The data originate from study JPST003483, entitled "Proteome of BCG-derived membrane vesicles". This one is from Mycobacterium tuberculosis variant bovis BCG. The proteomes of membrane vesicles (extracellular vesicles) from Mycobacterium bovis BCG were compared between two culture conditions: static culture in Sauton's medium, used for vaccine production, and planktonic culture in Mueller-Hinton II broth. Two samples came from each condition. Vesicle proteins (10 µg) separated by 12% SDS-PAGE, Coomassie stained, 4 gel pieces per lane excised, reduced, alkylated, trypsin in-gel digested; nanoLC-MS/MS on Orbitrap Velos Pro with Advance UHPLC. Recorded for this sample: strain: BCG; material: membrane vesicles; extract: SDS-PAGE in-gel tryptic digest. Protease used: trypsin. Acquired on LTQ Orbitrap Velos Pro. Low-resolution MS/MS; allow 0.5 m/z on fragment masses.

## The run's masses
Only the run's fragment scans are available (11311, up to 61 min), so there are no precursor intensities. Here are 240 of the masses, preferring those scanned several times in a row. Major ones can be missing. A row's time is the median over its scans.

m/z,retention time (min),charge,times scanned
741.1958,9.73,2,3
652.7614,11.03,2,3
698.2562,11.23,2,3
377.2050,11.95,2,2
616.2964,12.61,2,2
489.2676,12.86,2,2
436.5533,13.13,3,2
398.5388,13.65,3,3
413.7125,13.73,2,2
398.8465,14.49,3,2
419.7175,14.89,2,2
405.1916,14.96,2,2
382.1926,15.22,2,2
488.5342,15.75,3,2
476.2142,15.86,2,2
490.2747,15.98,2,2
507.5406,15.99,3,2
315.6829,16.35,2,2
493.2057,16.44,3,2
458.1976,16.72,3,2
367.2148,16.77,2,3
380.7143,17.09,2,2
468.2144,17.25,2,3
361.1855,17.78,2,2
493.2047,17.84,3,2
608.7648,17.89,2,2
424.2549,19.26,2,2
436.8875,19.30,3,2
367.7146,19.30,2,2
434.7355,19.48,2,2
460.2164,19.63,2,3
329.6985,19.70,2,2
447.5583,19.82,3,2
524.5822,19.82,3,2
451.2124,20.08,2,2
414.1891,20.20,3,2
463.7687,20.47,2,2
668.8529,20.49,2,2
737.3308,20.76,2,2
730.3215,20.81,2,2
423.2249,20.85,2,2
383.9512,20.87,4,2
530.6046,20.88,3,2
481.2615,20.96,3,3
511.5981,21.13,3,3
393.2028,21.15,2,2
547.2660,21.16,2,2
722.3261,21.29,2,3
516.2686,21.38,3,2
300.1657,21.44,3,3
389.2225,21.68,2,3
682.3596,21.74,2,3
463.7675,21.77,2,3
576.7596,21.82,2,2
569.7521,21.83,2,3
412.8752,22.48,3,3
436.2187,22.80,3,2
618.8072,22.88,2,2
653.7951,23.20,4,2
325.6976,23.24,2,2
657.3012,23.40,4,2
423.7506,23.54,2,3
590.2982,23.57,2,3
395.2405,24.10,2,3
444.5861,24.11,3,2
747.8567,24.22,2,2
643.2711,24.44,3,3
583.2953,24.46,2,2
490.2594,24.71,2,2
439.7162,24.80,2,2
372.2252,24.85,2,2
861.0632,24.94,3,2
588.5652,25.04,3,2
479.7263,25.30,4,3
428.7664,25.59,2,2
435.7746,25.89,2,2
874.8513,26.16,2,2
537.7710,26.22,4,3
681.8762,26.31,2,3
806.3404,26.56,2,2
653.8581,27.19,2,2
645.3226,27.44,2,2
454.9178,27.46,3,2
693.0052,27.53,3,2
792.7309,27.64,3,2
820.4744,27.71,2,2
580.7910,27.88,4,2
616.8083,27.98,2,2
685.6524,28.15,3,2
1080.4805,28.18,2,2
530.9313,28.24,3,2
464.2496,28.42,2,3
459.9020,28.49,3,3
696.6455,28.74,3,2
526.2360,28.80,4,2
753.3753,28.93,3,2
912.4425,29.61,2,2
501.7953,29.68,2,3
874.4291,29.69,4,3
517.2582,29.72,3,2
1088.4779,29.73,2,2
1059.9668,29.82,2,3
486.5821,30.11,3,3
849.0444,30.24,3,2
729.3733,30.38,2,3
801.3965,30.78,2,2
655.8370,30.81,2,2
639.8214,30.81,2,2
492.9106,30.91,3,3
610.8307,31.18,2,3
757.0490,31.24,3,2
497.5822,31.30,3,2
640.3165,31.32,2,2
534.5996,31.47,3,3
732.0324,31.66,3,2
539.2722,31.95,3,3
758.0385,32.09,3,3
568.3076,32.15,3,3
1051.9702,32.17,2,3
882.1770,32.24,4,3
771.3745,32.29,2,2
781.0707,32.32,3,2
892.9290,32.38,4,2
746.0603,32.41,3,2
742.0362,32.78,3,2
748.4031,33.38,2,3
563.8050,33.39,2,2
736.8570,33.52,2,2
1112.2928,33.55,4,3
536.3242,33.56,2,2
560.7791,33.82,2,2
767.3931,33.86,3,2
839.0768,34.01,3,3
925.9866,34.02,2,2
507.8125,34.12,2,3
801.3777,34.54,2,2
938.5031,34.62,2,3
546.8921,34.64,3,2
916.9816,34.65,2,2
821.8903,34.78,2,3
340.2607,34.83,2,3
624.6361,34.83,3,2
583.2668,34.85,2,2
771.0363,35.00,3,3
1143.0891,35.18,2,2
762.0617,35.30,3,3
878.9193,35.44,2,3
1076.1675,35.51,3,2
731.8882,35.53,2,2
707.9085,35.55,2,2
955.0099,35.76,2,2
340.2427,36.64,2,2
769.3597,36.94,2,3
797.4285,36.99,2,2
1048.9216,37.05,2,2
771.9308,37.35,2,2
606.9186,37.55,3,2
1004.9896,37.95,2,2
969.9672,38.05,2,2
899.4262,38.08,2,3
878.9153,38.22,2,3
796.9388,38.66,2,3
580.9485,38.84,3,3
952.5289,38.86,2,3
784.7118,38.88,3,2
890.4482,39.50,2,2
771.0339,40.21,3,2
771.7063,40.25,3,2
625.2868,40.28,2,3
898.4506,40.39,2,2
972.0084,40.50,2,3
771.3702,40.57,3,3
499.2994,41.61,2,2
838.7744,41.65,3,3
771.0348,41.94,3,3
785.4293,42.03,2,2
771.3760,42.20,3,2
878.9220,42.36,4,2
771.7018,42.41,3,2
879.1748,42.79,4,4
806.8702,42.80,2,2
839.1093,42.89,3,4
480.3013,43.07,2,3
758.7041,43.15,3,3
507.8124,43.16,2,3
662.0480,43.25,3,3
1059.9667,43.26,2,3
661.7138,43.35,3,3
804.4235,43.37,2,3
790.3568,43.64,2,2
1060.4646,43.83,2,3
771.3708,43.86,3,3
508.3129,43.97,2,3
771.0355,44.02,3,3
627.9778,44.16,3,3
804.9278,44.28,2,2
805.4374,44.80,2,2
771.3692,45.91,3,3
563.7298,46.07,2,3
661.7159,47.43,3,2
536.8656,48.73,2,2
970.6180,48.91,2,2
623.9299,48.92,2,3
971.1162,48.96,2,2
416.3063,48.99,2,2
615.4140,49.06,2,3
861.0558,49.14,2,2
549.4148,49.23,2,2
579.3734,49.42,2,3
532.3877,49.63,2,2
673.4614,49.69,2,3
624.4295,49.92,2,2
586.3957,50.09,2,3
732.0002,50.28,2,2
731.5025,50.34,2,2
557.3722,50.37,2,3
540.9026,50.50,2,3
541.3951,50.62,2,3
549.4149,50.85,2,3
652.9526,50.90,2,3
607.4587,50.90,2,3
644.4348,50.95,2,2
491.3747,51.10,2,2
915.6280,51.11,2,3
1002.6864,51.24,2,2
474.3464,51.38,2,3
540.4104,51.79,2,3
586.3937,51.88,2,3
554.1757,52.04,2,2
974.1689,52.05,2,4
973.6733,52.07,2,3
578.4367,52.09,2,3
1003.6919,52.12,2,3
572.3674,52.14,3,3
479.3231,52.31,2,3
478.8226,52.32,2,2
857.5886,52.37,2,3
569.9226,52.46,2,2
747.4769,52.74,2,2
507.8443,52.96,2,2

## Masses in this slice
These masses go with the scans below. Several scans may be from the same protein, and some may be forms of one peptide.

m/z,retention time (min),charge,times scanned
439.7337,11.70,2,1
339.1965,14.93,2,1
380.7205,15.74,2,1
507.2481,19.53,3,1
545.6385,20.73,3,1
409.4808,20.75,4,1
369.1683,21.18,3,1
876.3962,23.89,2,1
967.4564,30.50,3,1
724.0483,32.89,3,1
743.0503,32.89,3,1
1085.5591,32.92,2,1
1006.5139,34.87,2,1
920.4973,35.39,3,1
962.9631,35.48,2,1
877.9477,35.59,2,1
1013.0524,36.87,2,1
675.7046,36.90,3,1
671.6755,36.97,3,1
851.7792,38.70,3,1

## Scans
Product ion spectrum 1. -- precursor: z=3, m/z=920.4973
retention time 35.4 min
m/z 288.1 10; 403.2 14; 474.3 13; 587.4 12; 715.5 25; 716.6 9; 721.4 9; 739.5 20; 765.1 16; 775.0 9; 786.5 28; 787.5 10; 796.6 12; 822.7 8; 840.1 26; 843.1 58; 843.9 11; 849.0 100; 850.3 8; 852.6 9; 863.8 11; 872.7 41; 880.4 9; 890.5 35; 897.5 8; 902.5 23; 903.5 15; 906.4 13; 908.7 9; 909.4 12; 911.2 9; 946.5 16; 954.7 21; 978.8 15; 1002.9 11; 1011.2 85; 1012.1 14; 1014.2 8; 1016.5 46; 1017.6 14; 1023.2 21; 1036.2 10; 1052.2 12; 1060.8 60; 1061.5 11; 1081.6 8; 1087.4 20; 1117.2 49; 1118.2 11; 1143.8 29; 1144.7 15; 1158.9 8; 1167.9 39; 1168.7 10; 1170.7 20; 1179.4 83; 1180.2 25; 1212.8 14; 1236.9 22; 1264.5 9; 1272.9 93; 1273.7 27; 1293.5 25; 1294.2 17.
Candidate peptides: unknown

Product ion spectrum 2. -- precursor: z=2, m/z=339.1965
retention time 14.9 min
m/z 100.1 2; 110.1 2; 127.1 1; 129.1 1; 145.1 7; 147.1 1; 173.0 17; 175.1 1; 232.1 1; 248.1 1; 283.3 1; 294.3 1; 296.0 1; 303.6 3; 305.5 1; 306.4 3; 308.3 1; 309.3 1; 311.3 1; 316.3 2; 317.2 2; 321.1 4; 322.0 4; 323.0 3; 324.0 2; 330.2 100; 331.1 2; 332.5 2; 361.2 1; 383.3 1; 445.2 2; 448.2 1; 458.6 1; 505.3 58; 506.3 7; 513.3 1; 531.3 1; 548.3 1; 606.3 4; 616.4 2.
Candidate peptides: {"ATGSITK": 0.95}
Fragment assignments: a2 145.1, b2 173.0, y6++ 303.6, b4 317.2, p-H2O++ 330.2, y5 505.3, y5 isotope 506.3, y6 606.3

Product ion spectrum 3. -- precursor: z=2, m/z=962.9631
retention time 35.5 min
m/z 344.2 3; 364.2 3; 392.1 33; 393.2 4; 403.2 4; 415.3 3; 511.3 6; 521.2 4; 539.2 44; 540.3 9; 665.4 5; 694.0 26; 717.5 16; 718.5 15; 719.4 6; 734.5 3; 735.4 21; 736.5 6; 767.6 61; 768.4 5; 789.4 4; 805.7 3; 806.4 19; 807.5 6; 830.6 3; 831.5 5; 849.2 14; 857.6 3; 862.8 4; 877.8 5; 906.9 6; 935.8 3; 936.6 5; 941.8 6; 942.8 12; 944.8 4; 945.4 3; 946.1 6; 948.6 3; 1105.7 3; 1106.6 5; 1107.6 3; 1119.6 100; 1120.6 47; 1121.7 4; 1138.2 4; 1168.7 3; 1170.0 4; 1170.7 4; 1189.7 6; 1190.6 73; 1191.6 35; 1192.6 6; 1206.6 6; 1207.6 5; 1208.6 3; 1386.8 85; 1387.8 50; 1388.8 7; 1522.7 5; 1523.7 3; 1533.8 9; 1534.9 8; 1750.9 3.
Candidate peptides: not identified

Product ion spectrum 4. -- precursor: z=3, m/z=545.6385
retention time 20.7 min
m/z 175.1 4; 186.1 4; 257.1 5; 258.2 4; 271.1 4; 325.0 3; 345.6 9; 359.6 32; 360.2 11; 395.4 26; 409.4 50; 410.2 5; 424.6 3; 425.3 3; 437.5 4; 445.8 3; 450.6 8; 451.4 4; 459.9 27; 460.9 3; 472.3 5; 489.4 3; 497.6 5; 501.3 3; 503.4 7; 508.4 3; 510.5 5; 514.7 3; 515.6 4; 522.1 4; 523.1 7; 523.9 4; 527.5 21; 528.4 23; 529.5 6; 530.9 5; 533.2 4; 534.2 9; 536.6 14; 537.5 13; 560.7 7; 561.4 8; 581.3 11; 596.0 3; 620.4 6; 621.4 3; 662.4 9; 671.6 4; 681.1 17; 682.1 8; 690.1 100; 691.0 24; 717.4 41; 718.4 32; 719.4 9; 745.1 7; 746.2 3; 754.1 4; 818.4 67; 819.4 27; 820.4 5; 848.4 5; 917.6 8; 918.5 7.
Candidate peptides: {"AGKPVQHVTPPQTFK": 0.99}
Fragment assignments: b3 257.1, b7++ or y6++ 359.6, b8++ 409.4, b9++ 459.9, b10++ 508.4, b6 581.3, y5 620.4, y5 isotope 621.4, b13-H2O++ 662.4, b13++ 671.6, y12-H2O++ 681.1, y12++ 690.1, y6 717.4, y13++ 754.1, y7 818.4, y7 isotope 819.4, y8 917.6

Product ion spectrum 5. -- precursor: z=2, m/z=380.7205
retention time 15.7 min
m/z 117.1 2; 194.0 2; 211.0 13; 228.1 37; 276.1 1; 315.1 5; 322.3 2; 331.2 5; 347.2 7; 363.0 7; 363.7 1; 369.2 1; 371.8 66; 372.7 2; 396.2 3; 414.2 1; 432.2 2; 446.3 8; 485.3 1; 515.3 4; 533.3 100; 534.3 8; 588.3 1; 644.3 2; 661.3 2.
Candidate peptides: {"VQSVATR": 0.99}
Fragment assignments: b2-NH3 211.0, b2 228.1, b3 315.1, y6-H2O++ 322.3, y6++ 331.2, y3 347.2, p-H2O++ 371.8, b4-H2O 396.2, b4 414.2, y4 446.3, b5 485.3, y5-H2O 515.3, y5 533.3, y5 isotope 534.3, y6 661.3

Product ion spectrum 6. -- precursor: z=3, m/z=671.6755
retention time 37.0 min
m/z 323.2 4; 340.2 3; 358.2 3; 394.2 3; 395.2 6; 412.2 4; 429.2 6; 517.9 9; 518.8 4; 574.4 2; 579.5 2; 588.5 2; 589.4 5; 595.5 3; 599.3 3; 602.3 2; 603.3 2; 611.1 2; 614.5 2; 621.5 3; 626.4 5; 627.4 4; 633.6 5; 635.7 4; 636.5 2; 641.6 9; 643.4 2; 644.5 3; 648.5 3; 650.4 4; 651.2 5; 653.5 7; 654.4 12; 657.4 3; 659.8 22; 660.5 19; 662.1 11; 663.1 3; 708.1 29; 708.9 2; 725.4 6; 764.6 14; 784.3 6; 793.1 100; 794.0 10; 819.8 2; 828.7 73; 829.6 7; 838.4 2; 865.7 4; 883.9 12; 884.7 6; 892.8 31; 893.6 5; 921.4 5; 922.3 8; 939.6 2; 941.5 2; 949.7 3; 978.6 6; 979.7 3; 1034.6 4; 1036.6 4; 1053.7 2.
Candidate peptides: {"NN[Deamidated]QAGIDFVNTLVNEHVK": 0.55, "N[Deamidated]NQAGIDFVNTLVNEHVK": 0.25, "NNQ[Deamidated]AGIDFVNTLVNEHVK": 0.15}
Fragment assignments, assuming the first: b3 358.2, b4 429.2, b6 599.3, y5 626.4, y11-H2O++ 641.6, y11++ 650.4, y12++ 708.1, y6 725.4, y13++ 764.6, y14++ 793.1, y15++ 828.7, y7 838.4, y16++ 892.8, y8 939.6, y9 1053.7

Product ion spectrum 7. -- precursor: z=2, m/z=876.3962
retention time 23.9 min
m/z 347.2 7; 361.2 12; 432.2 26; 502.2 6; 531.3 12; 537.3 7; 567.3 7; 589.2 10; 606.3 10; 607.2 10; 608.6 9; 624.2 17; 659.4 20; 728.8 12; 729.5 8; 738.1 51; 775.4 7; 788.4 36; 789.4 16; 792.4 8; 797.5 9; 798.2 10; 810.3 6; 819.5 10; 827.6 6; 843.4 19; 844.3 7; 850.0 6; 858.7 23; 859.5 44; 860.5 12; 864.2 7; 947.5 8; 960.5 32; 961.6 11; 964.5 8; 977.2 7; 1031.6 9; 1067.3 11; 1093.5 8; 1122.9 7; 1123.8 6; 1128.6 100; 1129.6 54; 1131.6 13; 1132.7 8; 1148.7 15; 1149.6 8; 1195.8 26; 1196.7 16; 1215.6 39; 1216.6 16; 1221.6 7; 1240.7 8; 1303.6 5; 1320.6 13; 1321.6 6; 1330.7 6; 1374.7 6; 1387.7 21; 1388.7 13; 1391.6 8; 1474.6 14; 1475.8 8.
Candidate peptides: {"NYSGDSPATAQ[Deamidated]QVAADR": 0.98}
Fragment assignments: b3-H2O 347.2, y3 361.2, y4 432.2, y5 531.3, b5 537.3, b6-H2O 606.3, b6-NH3 607.2, y12++ 608.6, b6 624.2, y6 659.4, y15-H2O++ 728.8, y15++ 738.1, b8-NH3 775.4, y7 788.4, y7 isotope 789.4, b8 792.4, y16++ 819.5, y8 859.5, y8 isotope 860.5, b10-NH3 947.5, y9 960.5, y9 isotope 961.6, b10 964.5, y10 1031.6, b11 1093.5, y11 1128.6, y11 isotope 1129.6, y12 1215.6, y12 isotope 1216.6, b12 1221.6, b13-NH3 1303.6, b13 1320.6, b13 isotope 1321.6, y13 1330.7, b14-NH3 1374.7, y14 1387.7, y14 isotope 1388.7, b14 1391.6, y15 1474.6, y15 isotope 1475.8

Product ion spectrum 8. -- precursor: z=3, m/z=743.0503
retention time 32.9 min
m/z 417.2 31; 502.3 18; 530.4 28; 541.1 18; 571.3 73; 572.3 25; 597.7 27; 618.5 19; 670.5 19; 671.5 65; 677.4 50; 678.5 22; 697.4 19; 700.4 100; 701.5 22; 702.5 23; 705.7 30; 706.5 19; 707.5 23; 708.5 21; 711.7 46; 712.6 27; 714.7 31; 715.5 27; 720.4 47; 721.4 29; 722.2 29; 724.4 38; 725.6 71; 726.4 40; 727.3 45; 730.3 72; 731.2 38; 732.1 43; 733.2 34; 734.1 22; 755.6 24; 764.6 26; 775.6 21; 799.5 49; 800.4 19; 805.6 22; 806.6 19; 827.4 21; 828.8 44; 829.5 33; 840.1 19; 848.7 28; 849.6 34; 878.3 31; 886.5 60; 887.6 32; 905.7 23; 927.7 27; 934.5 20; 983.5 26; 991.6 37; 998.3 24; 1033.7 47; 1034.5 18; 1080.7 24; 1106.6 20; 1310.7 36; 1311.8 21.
Candidate peptides: {"[Carbamidomethyl]-GVADGKPADLVNFSVEPDIAR": 0.25, "GVADGK[Carbamidomethyl]PADLVNFSVEPDIAR": 0.05}
Fragment assignments, assuming the first: b11++ 541.1, y5 571.3, y5 isotope 572.3, b13++ 671.5, y6 700.4, y6 isotope 701.5, b15-H2O++ 755.6, b15++ or y14-H2O++ 764.6, y7 799.5, y7 isotope 800.4, b16++ 828.8, y8 886.5, y8 isotope 887.6, b19++ 991.6, y9 1033.7, y9 isotope 1034.5, b11 1080.7

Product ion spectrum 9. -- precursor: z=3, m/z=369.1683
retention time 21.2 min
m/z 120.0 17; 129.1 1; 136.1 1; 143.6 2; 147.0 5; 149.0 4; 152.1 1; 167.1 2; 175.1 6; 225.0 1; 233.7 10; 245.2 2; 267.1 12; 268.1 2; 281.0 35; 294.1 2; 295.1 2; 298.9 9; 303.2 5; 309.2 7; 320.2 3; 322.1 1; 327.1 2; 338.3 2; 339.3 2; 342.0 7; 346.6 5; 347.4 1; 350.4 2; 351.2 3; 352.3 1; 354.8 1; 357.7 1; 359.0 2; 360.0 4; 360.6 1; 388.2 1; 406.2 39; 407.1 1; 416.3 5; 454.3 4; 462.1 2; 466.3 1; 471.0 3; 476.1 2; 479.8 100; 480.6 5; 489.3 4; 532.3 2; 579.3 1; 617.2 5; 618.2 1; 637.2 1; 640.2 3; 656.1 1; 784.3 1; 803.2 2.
Candidate peptides: unidentified

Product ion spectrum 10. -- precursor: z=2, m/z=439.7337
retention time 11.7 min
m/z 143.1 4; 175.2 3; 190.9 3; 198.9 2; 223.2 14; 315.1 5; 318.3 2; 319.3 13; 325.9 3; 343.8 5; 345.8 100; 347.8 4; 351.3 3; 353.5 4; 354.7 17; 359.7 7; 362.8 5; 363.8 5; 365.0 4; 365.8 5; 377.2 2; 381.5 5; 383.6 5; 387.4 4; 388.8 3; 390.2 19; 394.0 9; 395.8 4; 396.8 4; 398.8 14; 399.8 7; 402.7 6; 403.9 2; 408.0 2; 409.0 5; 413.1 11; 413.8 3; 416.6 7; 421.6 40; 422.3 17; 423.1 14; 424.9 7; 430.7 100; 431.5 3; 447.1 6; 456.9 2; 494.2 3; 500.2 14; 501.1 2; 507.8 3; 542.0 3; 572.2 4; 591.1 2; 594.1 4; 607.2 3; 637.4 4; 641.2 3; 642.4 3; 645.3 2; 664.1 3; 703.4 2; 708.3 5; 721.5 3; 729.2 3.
Candidate peptides: {"VAAHTSHR": 0.85}
Fragment assignments: a2 143.1, y1 175.2, y5++ 319.3, y6-H2O++ 345.8, y6++ 354.7, y7++ 390.2, p-H2O++ 430.7, y4 500.2, y4 isotope 501.1, y5 637.4, y6 708.3

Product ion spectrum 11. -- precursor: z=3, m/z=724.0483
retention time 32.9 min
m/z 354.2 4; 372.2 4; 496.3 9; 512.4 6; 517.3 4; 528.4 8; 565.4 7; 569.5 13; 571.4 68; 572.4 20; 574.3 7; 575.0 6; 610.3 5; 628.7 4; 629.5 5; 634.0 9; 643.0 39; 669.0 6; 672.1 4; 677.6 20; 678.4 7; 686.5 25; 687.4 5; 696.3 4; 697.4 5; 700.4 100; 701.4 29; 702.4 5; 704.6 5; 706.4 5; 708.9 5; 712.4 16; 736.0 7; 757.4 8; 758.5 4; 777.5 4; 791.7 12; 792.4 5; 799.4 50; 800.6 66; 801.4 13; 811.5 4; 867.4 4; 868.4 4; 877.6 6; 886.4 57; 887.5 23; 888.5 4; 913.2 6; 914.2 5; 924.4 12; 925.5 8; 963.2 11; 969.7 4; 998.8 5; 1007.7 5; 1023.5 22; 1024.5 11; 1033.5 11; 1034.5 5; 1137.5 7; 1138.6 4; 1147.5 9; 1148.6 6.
Candidate peptides: {"GVADGKPADLVNFSVEPDIAR": 0.99}
Fragment assignments: b11++ 512.4, y9++ 517.3, b6 528.4, b12++ 569.5, y5 571.4, y5 isotope 572.4, y10++ 574.3, b13-H2O++ 634.0, b13++ 643.0, b14++ 686.5, b8 696.3, y6 700.4, y6 isotope 701.4, b15++ 736.0, b16-H2O++ 791.7, y7 799.4, b16++ 800.6, b9 811.5, y8 886.4, y8 isotope 887.5, b10 924.4, b10 isotope 925.5, b19++ or y18-H2O++ 963.2, y19++ 1007.7, b11 1023.5, b11 isotope 1024.5, y9 1033.5, y9 isotope 1034.5, b12 1137.5, b12 isotope 1138.6, y10 1147.5, y10 isotope 1148.6

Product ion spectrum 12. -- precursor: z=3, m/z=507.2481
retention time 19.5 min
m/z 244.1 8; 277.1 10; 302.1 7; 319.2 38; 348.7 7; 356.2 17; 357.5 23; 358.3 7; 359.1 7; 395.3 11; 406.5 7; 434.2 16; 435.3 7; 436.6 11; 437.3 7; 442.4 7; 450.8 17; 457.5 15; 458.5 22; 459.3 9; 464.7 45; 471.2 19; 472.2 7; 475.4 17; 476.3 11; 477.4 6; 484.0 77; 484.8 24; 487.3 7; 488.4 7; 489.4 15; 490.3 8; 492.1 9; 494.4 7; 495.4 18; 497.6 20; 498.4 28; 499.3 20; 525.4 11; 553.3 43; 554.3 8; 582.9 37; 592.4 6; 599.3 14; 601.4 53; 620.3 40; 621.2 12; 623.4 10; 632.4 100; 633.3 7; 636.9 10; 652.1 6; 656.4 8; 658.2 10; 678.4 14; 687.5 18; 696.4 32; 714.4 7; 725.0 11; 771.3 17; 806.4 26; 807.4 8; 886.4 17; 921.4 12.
Candidate peptides: {"AGKVDKDWDADATK": 0.99}
Fragment assignments: y3 319.2, b7-H2O++ 348.7, b4 356.2, y4 434.2, b8++ 450.8, y12+++ 464.7, b5 471.2, b5 isotope 472.2, y13+++ 484.0, y5-H2O 487.3, y9++ 525.4, y10++ 582.9, b11-H2O++ 592.4, b6 599.3, b11++ 601.4, y6 620.3, y6 isotope 621.2, y11-H2O++ 623.4, y11++ 632.4, b12++ 636.9, b13-H2O++ 678.4, b13++ or y12-H2O++ 687.5, y12++ 696.4, b7 714.4, y13++ 725.0, y7 806.4, y7 isotope 807.4, y8 921.4

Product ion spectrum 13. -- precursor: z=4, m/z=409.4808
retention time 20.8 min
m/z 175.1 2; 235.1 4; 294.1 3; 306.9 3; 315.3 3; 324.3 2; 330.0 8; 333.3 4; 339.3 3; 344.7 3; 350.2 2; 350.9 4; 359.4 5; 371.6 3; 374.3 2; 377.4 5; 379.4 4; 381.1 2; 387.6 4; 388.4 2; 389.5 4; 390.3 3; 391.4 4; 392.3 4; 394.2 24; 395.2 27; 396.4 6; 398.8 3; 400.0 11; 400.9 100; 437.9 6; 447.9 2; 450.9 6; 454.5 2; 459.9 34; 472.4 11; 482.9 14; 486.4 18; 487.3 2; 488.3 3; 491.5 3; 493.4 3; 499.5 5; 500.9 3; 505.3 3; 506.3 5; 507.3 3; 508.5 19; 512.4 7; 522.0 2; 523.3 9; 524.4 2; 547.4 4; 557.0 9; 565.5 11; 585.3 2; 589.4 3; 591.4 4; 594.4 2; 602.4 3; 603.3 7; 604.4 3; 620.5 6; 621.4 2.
Candidate peptides: {"AGKPVQHVTPPQTFK": 0.99}
Fragment assignments: y2 294.1, y3 395.2, y3 isotope 396.4, b9++ 459.9, b10++ 508.5, y4 523.3, y4 isotope 524.4, b11++ 557.0

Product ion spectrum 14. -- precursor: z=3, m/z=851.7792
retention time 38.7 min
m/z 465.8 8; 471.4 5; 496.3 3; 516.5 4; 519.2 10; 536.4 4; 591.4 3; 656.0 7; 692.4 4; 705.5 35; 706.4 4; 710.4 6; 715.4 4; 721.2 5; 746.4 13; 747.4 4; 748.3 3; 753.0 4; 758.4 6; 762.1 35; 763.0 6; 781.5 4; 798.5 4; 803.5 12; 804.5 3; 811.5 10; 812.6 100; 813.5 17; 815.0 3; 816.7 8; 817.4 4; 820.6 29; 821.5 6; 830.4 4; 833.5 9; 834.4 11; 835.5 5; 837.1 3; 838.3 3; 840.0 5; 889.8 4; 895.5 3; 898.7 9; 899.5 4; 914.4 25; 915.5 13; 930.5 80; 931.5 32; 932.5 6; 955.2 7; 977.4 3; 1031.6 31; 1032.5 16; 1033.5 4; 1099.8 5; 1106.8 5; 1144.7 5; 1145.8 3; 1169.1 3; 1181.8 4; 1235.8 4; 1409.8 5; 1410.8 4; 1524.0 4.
Candidate peptides: {"DWDDLLRPGIEVITPSPLSSGSAK": 0.99}
Fragment assignments: y10++ 465.8, y6-NH3 519.2, b10++ 591.4, b12++ 705.5, y8 746.4, y8 isotope 747.4, b6 758.4, b13++ 762.1, b14-H2O++ 803.5, y17-H2O++ 811.5, b14++ 812.6, y17++ 820.6, y9 833.5, y18++ 898.7, b7 914.4, b7 isotope 915.5, y10 930.5, y10 isotope 931.5, y19++ 955.2, y11 1031.6, y11 isotope 1032.5, y12 1144.7, y12 isotope 1145.8, b12 1409.8, b12 isotope 1410.8

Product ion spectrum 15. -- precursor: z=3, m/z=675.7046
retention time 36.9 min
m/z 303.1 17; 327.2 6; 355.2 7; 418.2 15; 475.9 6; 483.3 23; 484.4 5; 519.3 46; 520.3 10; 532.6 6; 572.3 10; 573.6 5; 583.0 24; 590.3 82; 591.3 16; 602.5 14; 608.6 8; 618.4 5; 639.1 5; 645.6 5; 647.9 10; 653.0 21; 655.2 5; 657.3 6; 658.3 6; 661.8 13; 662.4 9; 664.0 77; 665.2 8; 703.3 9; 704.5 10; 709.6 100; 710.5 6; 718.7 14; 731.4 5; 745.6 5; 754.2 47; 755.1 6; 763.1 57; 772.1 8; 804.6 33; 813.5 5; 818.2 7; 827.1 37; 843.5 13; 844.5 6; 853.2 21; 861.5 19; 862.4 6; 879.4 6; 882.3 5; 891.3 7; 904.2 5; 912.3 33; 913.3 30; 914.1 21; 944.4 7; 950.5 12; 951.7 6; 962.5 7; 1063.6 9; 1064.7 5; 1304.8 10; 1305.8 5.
Candidate peptides: {"LAGLQPVAEALTGTIATDQR": 0.99}
Fragment assignments: y2 303.1, a4 327.2, b4 355.2, y3 418.2, b10++ 475.9, b5 483.3, b5 isotope 484.4, y4 519.3, y4 isotope 520.3, y5-H2O 572.3, b12++ 583.0, y5 590.3, y5 isotope 591.3, b13-H2O++ 602.5, b14-H2O++ 653.0, b14++ 661.8, y6 703.3, b15-H2O++ 709.6, b15++ 718.7, b16++ 754.2, y15-H2O++ 763.1, y15++ 772.1, b17++ 804.6, y16-H2O++ 827.1, y8-H2O 843.5, b18-H2O++ 853.2, y8 861.5, y8 isotope 862.4, b9 879.4, y9-H2O 944.4, b10 950.5, b10 isotope 951.7, y9 962.5, b11 1063.6, b11 isotope 1064.7, b14-H2O 1304.8, b14-H2O isotope 1305.8

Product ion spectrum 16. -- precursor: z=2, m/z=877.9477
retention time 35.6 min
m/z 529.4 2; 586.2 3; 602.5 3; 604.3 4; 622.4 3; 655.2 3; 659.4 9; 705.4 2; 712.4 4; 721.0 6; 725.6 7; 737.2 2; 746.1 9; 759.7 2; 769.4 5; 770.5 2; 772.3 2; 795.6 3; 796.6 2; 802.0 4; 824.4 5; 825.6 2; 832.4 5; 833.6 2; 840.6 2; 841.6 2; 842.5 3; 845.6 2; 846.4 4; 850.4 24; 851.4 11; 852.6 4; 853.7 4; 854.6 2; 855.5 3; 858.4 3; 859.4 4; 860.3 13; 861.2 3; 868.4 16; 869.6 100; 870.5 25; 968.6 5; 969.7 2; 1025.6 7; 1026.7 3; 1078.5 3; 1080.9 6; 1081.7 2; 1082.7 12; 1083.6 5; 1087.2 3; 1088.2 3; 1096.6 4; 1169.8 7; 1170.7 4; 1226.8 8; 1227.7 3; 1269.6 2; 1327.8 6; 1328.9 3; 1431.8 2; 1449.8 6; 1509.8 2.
Candidate peptides: {"YTYTGSGGVPLGGWLAR": 0.99}
Fragment assignments: b4 529.4, y5 602.5, y6 659.4, b7-H2O 712.4, y15++ 746.1, b8-H2O 769.4, b8-H2O isotope 770.5, a9 858.4, b9-H2O 868.4, y8 869.6, y8 isotope 870.5, y9 968.6, y9 isotope 969.7, y10 1025.6, y10 isotope 1026.7, y11 1082.7, y11 isotope 1083.6, b11 1096.6, y12 1169.8, y12 isotope 1170.7, y13 1226.8, y13 isotope 1227.7, y14 1327.8, y14 isotope 1328.9, b15 1509.8

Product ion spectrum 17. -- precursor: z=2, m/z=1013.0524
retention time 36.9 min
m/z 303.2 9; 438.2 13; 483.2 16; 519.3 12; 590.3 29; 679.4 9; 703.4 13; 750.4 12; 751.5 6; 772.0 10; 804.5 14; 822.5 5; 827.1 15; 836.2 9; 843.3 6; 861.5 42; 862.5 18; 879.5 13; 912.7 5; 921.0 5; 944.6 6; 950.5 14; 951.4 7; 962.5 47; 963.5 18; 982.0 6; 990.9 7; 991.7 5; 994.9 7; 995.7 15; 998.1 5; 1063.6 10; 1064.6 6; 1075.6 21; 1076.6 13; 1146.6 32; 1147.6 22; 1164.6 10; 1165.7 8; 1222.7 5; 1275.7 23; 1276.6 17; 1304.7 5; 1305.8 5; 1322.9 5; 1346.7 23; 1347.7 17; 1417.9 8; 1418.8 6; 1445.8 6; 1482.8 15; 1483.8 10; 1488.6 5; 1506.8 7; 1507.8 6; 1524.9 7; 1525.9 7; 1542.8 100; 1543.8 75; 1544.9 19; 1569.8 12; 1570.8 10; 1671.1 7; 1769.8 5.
Same neutral mass as scan 15, at another charge and at about the same time. Recurring here: that scan's b11, y2, y4, y5, y6, y8, y9 and y15++.
Candidate peptides: {"LAGLQPVAEALTGTIATDQR": 0.99}
Fragment assignments: y2 303.2, b5 483.2, y4 519.3, y5 590.3, b7 679.4, y6 703.4, b8 750.4, b8 isotope 751.5, y15++ 772.0, y7 804.5, y16-H2O++ 827.1, y16++ 836.2, y8 861.5, b9 879.5, y18++ 921.0, y9-H2O 944.6, b10 950.5, b10 isotope 951.4, y9 962.5, y9 isotope 963.5, b11 1063.6, b11 isotope 1064.6, y10 1075.6, y10 isotope 1076.6, y11 1146.6, b12 1164.6, b12 isotope 1165.7, y12 1275.7, y12 isotope 1276.6, b14-H2O 1304.7, b14 1322.9, y13 1346.7, y13 isotope 1347.7, b15-H2O 1417.9, y14 1445.8, b16 1506.8, b16 isotope 1507.8, y15-H2O 1524.9, y15 1542.8, y15 isotope 1543.8

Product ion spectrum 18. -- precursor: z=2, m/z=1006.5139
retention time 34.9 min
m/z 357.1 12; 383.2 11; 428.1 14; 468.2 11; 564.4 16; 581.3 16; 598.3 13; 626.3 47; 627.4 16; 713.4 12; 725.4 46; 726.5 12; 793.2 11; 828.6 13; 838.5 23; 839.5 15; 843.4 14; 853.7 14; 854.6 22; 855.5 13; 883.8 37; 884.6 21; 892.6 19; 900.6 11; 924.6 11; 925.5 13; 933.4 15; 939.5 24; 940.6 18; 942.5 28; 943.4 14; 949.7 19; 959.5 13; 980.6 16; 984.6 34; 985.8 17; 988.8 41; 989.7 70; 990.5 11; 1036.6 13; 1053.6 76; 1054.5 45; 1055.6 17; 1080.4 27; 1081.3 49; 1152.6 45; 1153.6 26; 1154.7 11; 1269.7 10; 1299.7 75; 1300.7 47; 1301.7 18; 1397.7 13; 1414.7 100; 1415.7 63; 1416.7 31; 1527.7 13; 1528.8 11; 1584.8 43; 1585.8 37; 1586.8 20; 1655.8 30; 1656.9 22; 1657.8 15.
Candidate peptides: {"NNQAGIDFVNTLVNEHVK": 0.99}
Fragment assignments: b3 357.1, y3 383.2, b4 428.1, b5-NH3 468.2, b6-NH3 581.3, b6 598.3, y5 626.3, y5 isotope 627.4, b7 713.4, y6 725.4, y6 isotope 726.5, y14++ 793.2, y15++ 828.6, y7 838.5, y7 isotope 839.5, b8-NH3 843.4, y16++ 892.6, b17++ 933.4, y8 939.5, b9-NH3 942.5, b9-NH3 isotope 943.4, y17++ 949.7, b9 959.5, y9-NH3 1036.6, y9 1053.6, y9 isotope 1054.5, y10 1152.6, y10 isotope 1153.6, b12-H2O 1269.7, y11 1299.7, y11 isotope 1300.7, y12-NH3 1397.7, y12 1414.7, y12 isotope 1415.7, y13 1527.7, y13 isotope 1528.8, y14 1584.8, y14 isotope 1585.8, y15 1655.8, y15 isotope 1656.9

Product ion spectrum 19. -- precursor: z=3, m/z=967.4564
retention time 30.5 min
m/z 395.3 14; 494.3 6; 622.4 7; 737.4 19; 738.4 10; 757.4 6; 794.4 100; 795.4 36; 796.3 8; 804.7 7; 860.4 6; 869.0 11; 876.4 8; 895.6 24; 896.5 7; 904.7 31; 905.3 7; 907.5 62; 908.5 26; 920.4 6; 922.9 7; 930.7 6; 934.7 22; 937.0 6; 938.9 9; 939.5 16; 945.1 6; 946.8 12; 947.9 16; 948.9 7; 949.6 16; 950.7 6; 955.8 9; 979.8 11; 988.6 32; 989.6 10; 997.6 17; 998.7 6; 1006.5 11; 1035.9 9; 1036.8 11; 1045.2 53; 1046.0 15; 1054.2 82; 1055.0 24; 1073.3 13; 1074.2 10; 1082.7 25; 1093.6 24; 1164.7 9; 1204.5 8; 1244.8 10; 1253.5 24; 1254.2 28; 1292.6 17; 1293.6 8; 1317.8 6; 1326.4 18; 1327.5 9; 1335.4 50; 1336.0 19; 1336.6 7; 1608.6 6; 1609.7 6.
Candidate peptides: {"HVTQSGFYDDGSQSVQASVLGDQVYGR": 0.99}
Fragment assignments: y3 395.3, y4 494.3, y5 622.4, y6 737.4, y6 isotope 738.4, b7 757.4, y7 794.4, y7 isotope 795.4, b15++ 804.7, b16++ 869.0, b17-H2O++ 895.6, b17++ 904.7, y8 907.5, y8 isotope 908.5, b8 920.4, b18-H2O++ 938.9, b18++ 947.9, b19-H2O++ 988.6, b19++ 997.6, y9 1006.5, b20-H2O++ 1045.2, b20++ 1054.2, b21++ 1082.7, y10 1093.6, y11 1164.7, b23++ 1204.5, b24-H2O++ 1244.8, b24++ 1253.5, y12 1292.6, y12 isotope 1293.6, b25-H2O++ 1326.4, b25++ 1335.4, b15 1608.6, b15 isotope 1609.7

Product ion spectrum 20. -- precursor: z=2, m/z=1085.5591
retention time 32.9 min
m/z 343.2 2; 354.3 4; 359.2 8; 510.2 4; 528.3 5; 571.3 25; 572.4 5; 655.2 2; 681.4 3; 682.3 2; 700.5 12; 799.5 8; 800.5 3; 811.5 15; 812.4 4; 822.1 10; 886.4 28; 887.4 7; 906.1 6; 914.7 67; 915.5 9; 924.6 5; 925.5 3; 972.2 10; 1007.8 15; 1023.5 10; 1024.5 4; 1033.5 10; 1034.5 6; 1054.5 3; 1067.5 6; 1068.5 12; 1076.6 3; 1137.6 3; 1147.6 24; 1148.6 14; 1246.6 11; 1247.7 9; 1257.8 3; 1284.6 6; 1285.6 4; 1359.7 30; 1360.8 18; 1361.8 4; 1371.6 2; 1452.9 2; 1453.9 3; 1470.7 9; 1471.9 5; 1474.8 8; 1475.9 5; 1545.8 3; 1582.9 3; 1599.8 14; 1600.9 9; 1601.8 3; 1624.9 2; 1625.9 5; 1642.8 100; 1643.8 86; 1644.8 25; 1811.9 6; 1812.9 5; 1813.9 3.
The same neutral mass as scan 11, at another charge and at about the same time. Recurring here: scan 11's b12, y5, y6, y7, y8, y9, y10 and y19++.
Candidate peptides: {"GVADGKPADLVNFSVEPDIAR": 0.99}
Fragment assignments: b4 343.2, y3 359.2, b6-H2O 510.2, b6 528.3, y5 571.3, y5 isotope 572.4, y6 700.5, y7 799.5, y7 isotope 800.5, b9 811.5, b9 isotope 812.4, y15++ 822.1, y8 886.4, y8 isotope 887.4, y17++ 914.7, b10 924.6, b10 isotope 925.5, y18++ 972.2, y19++ 1007.8, b11 1023.5, b11 isotope 1024.5, y9 1033.5, y9 isotope 1034.5, p-H2O++ 1076.6, b12 1137.6, y10 1147.6, y10 isotope 1148.6, y11 1246.6, y11 isotope 1247.7, b13 1284.6, b13 isotope 1285.6, y12 1359.7, y12 isotope 1360.8, b14 1371.6, b15-H2O 1452.9, b15 1470.7, b15 isotope 1471.9, y13 1474.8, y13 isotope 1475.9, y14 1545.8, b16-NH3 1582.9, b16 1599.8, b16 isotope 1600.9, y15-H2O 1624.9, y15-NH3 1625.9, y15 1642.8, y15 isotope 1643.8, b18 1811.9, b18 isotope 1812.9

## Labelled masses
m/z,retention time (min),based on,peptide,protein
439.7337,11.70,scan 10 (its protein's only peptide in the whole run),VAAHTSHR,Rv2006 (rests on one peptide)
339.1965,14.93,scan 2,ATGSITK,subI
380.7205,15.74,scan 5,VQSVATR,topA
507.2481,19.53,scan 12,AGKVDKDWDADATK,subI
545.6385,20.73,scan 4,AGKPVQHVTPPQTFK,subI
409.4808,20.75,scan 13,AGKPVQHVTPPQTFK,subI
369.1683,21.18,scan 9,unknown,-
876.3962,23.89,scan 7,NYSGDSPATAQ[Deamidated]QVAADR,Rv3193c
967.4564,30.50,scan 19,HVTQSGFYDDGSQSVQASVLGDQVYGR,mmpL3
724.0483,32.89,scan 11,GVADGKPADLVNFSVEPDIAR,subI
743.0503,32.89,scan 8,[Carbamidomethyl]-GVADGKPADLVNFSVEPDIAR (only a guess),"subI, if the peptide is right"
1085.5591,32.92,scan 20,GVADGKPADLVNFSVEPDIAR,subI
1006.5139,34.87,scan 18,NNQAGIDFVNTLVNEHVK,subI
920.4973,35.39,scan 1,unknown,-
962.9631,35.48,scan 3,unknown,-
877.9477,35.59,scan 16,YTYTGSGGVPLGGWLAR,Rv3193c
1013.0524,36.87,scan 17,LAGLQPVAEALTGTIATDQR,mmpL3
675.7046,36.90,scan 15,LAGLQPVAEALTGTIATDQR,mmpL3
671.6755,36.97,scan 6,NN[Deamidated]QAGIDFVNTLVNEHVK (site uncertain),subI
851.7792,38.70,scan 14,DWDDLLRPGIEVITPSPLSSGSAK,subI

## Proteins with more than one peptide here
- Scans 2, 4, 6, 11, 12, 13, 14, 18 and 20: 6 peptides of Probable sulfate-binding lipoprotein SubI (subI, P71744). These scans cover residues 101-121, 125-138, 160-183, 199-216, 250-264 and 343-349 of its 356 residues. Scan 8 may belong here too.
- Scans 7 and 16: 2 peptides of UPF0182 protein Rv3193c (Rv3193c, P9WFL3). These scans cover residues 346-362 and 527-543 of its 992 residues.
- Scans 15, 17 and 19: 2 peptides of Trehalose monomycolate exporter MmpL3 (mmpL3, P9WJV5). These scans cover residues 37-63 and 163-182 of its 944 residues.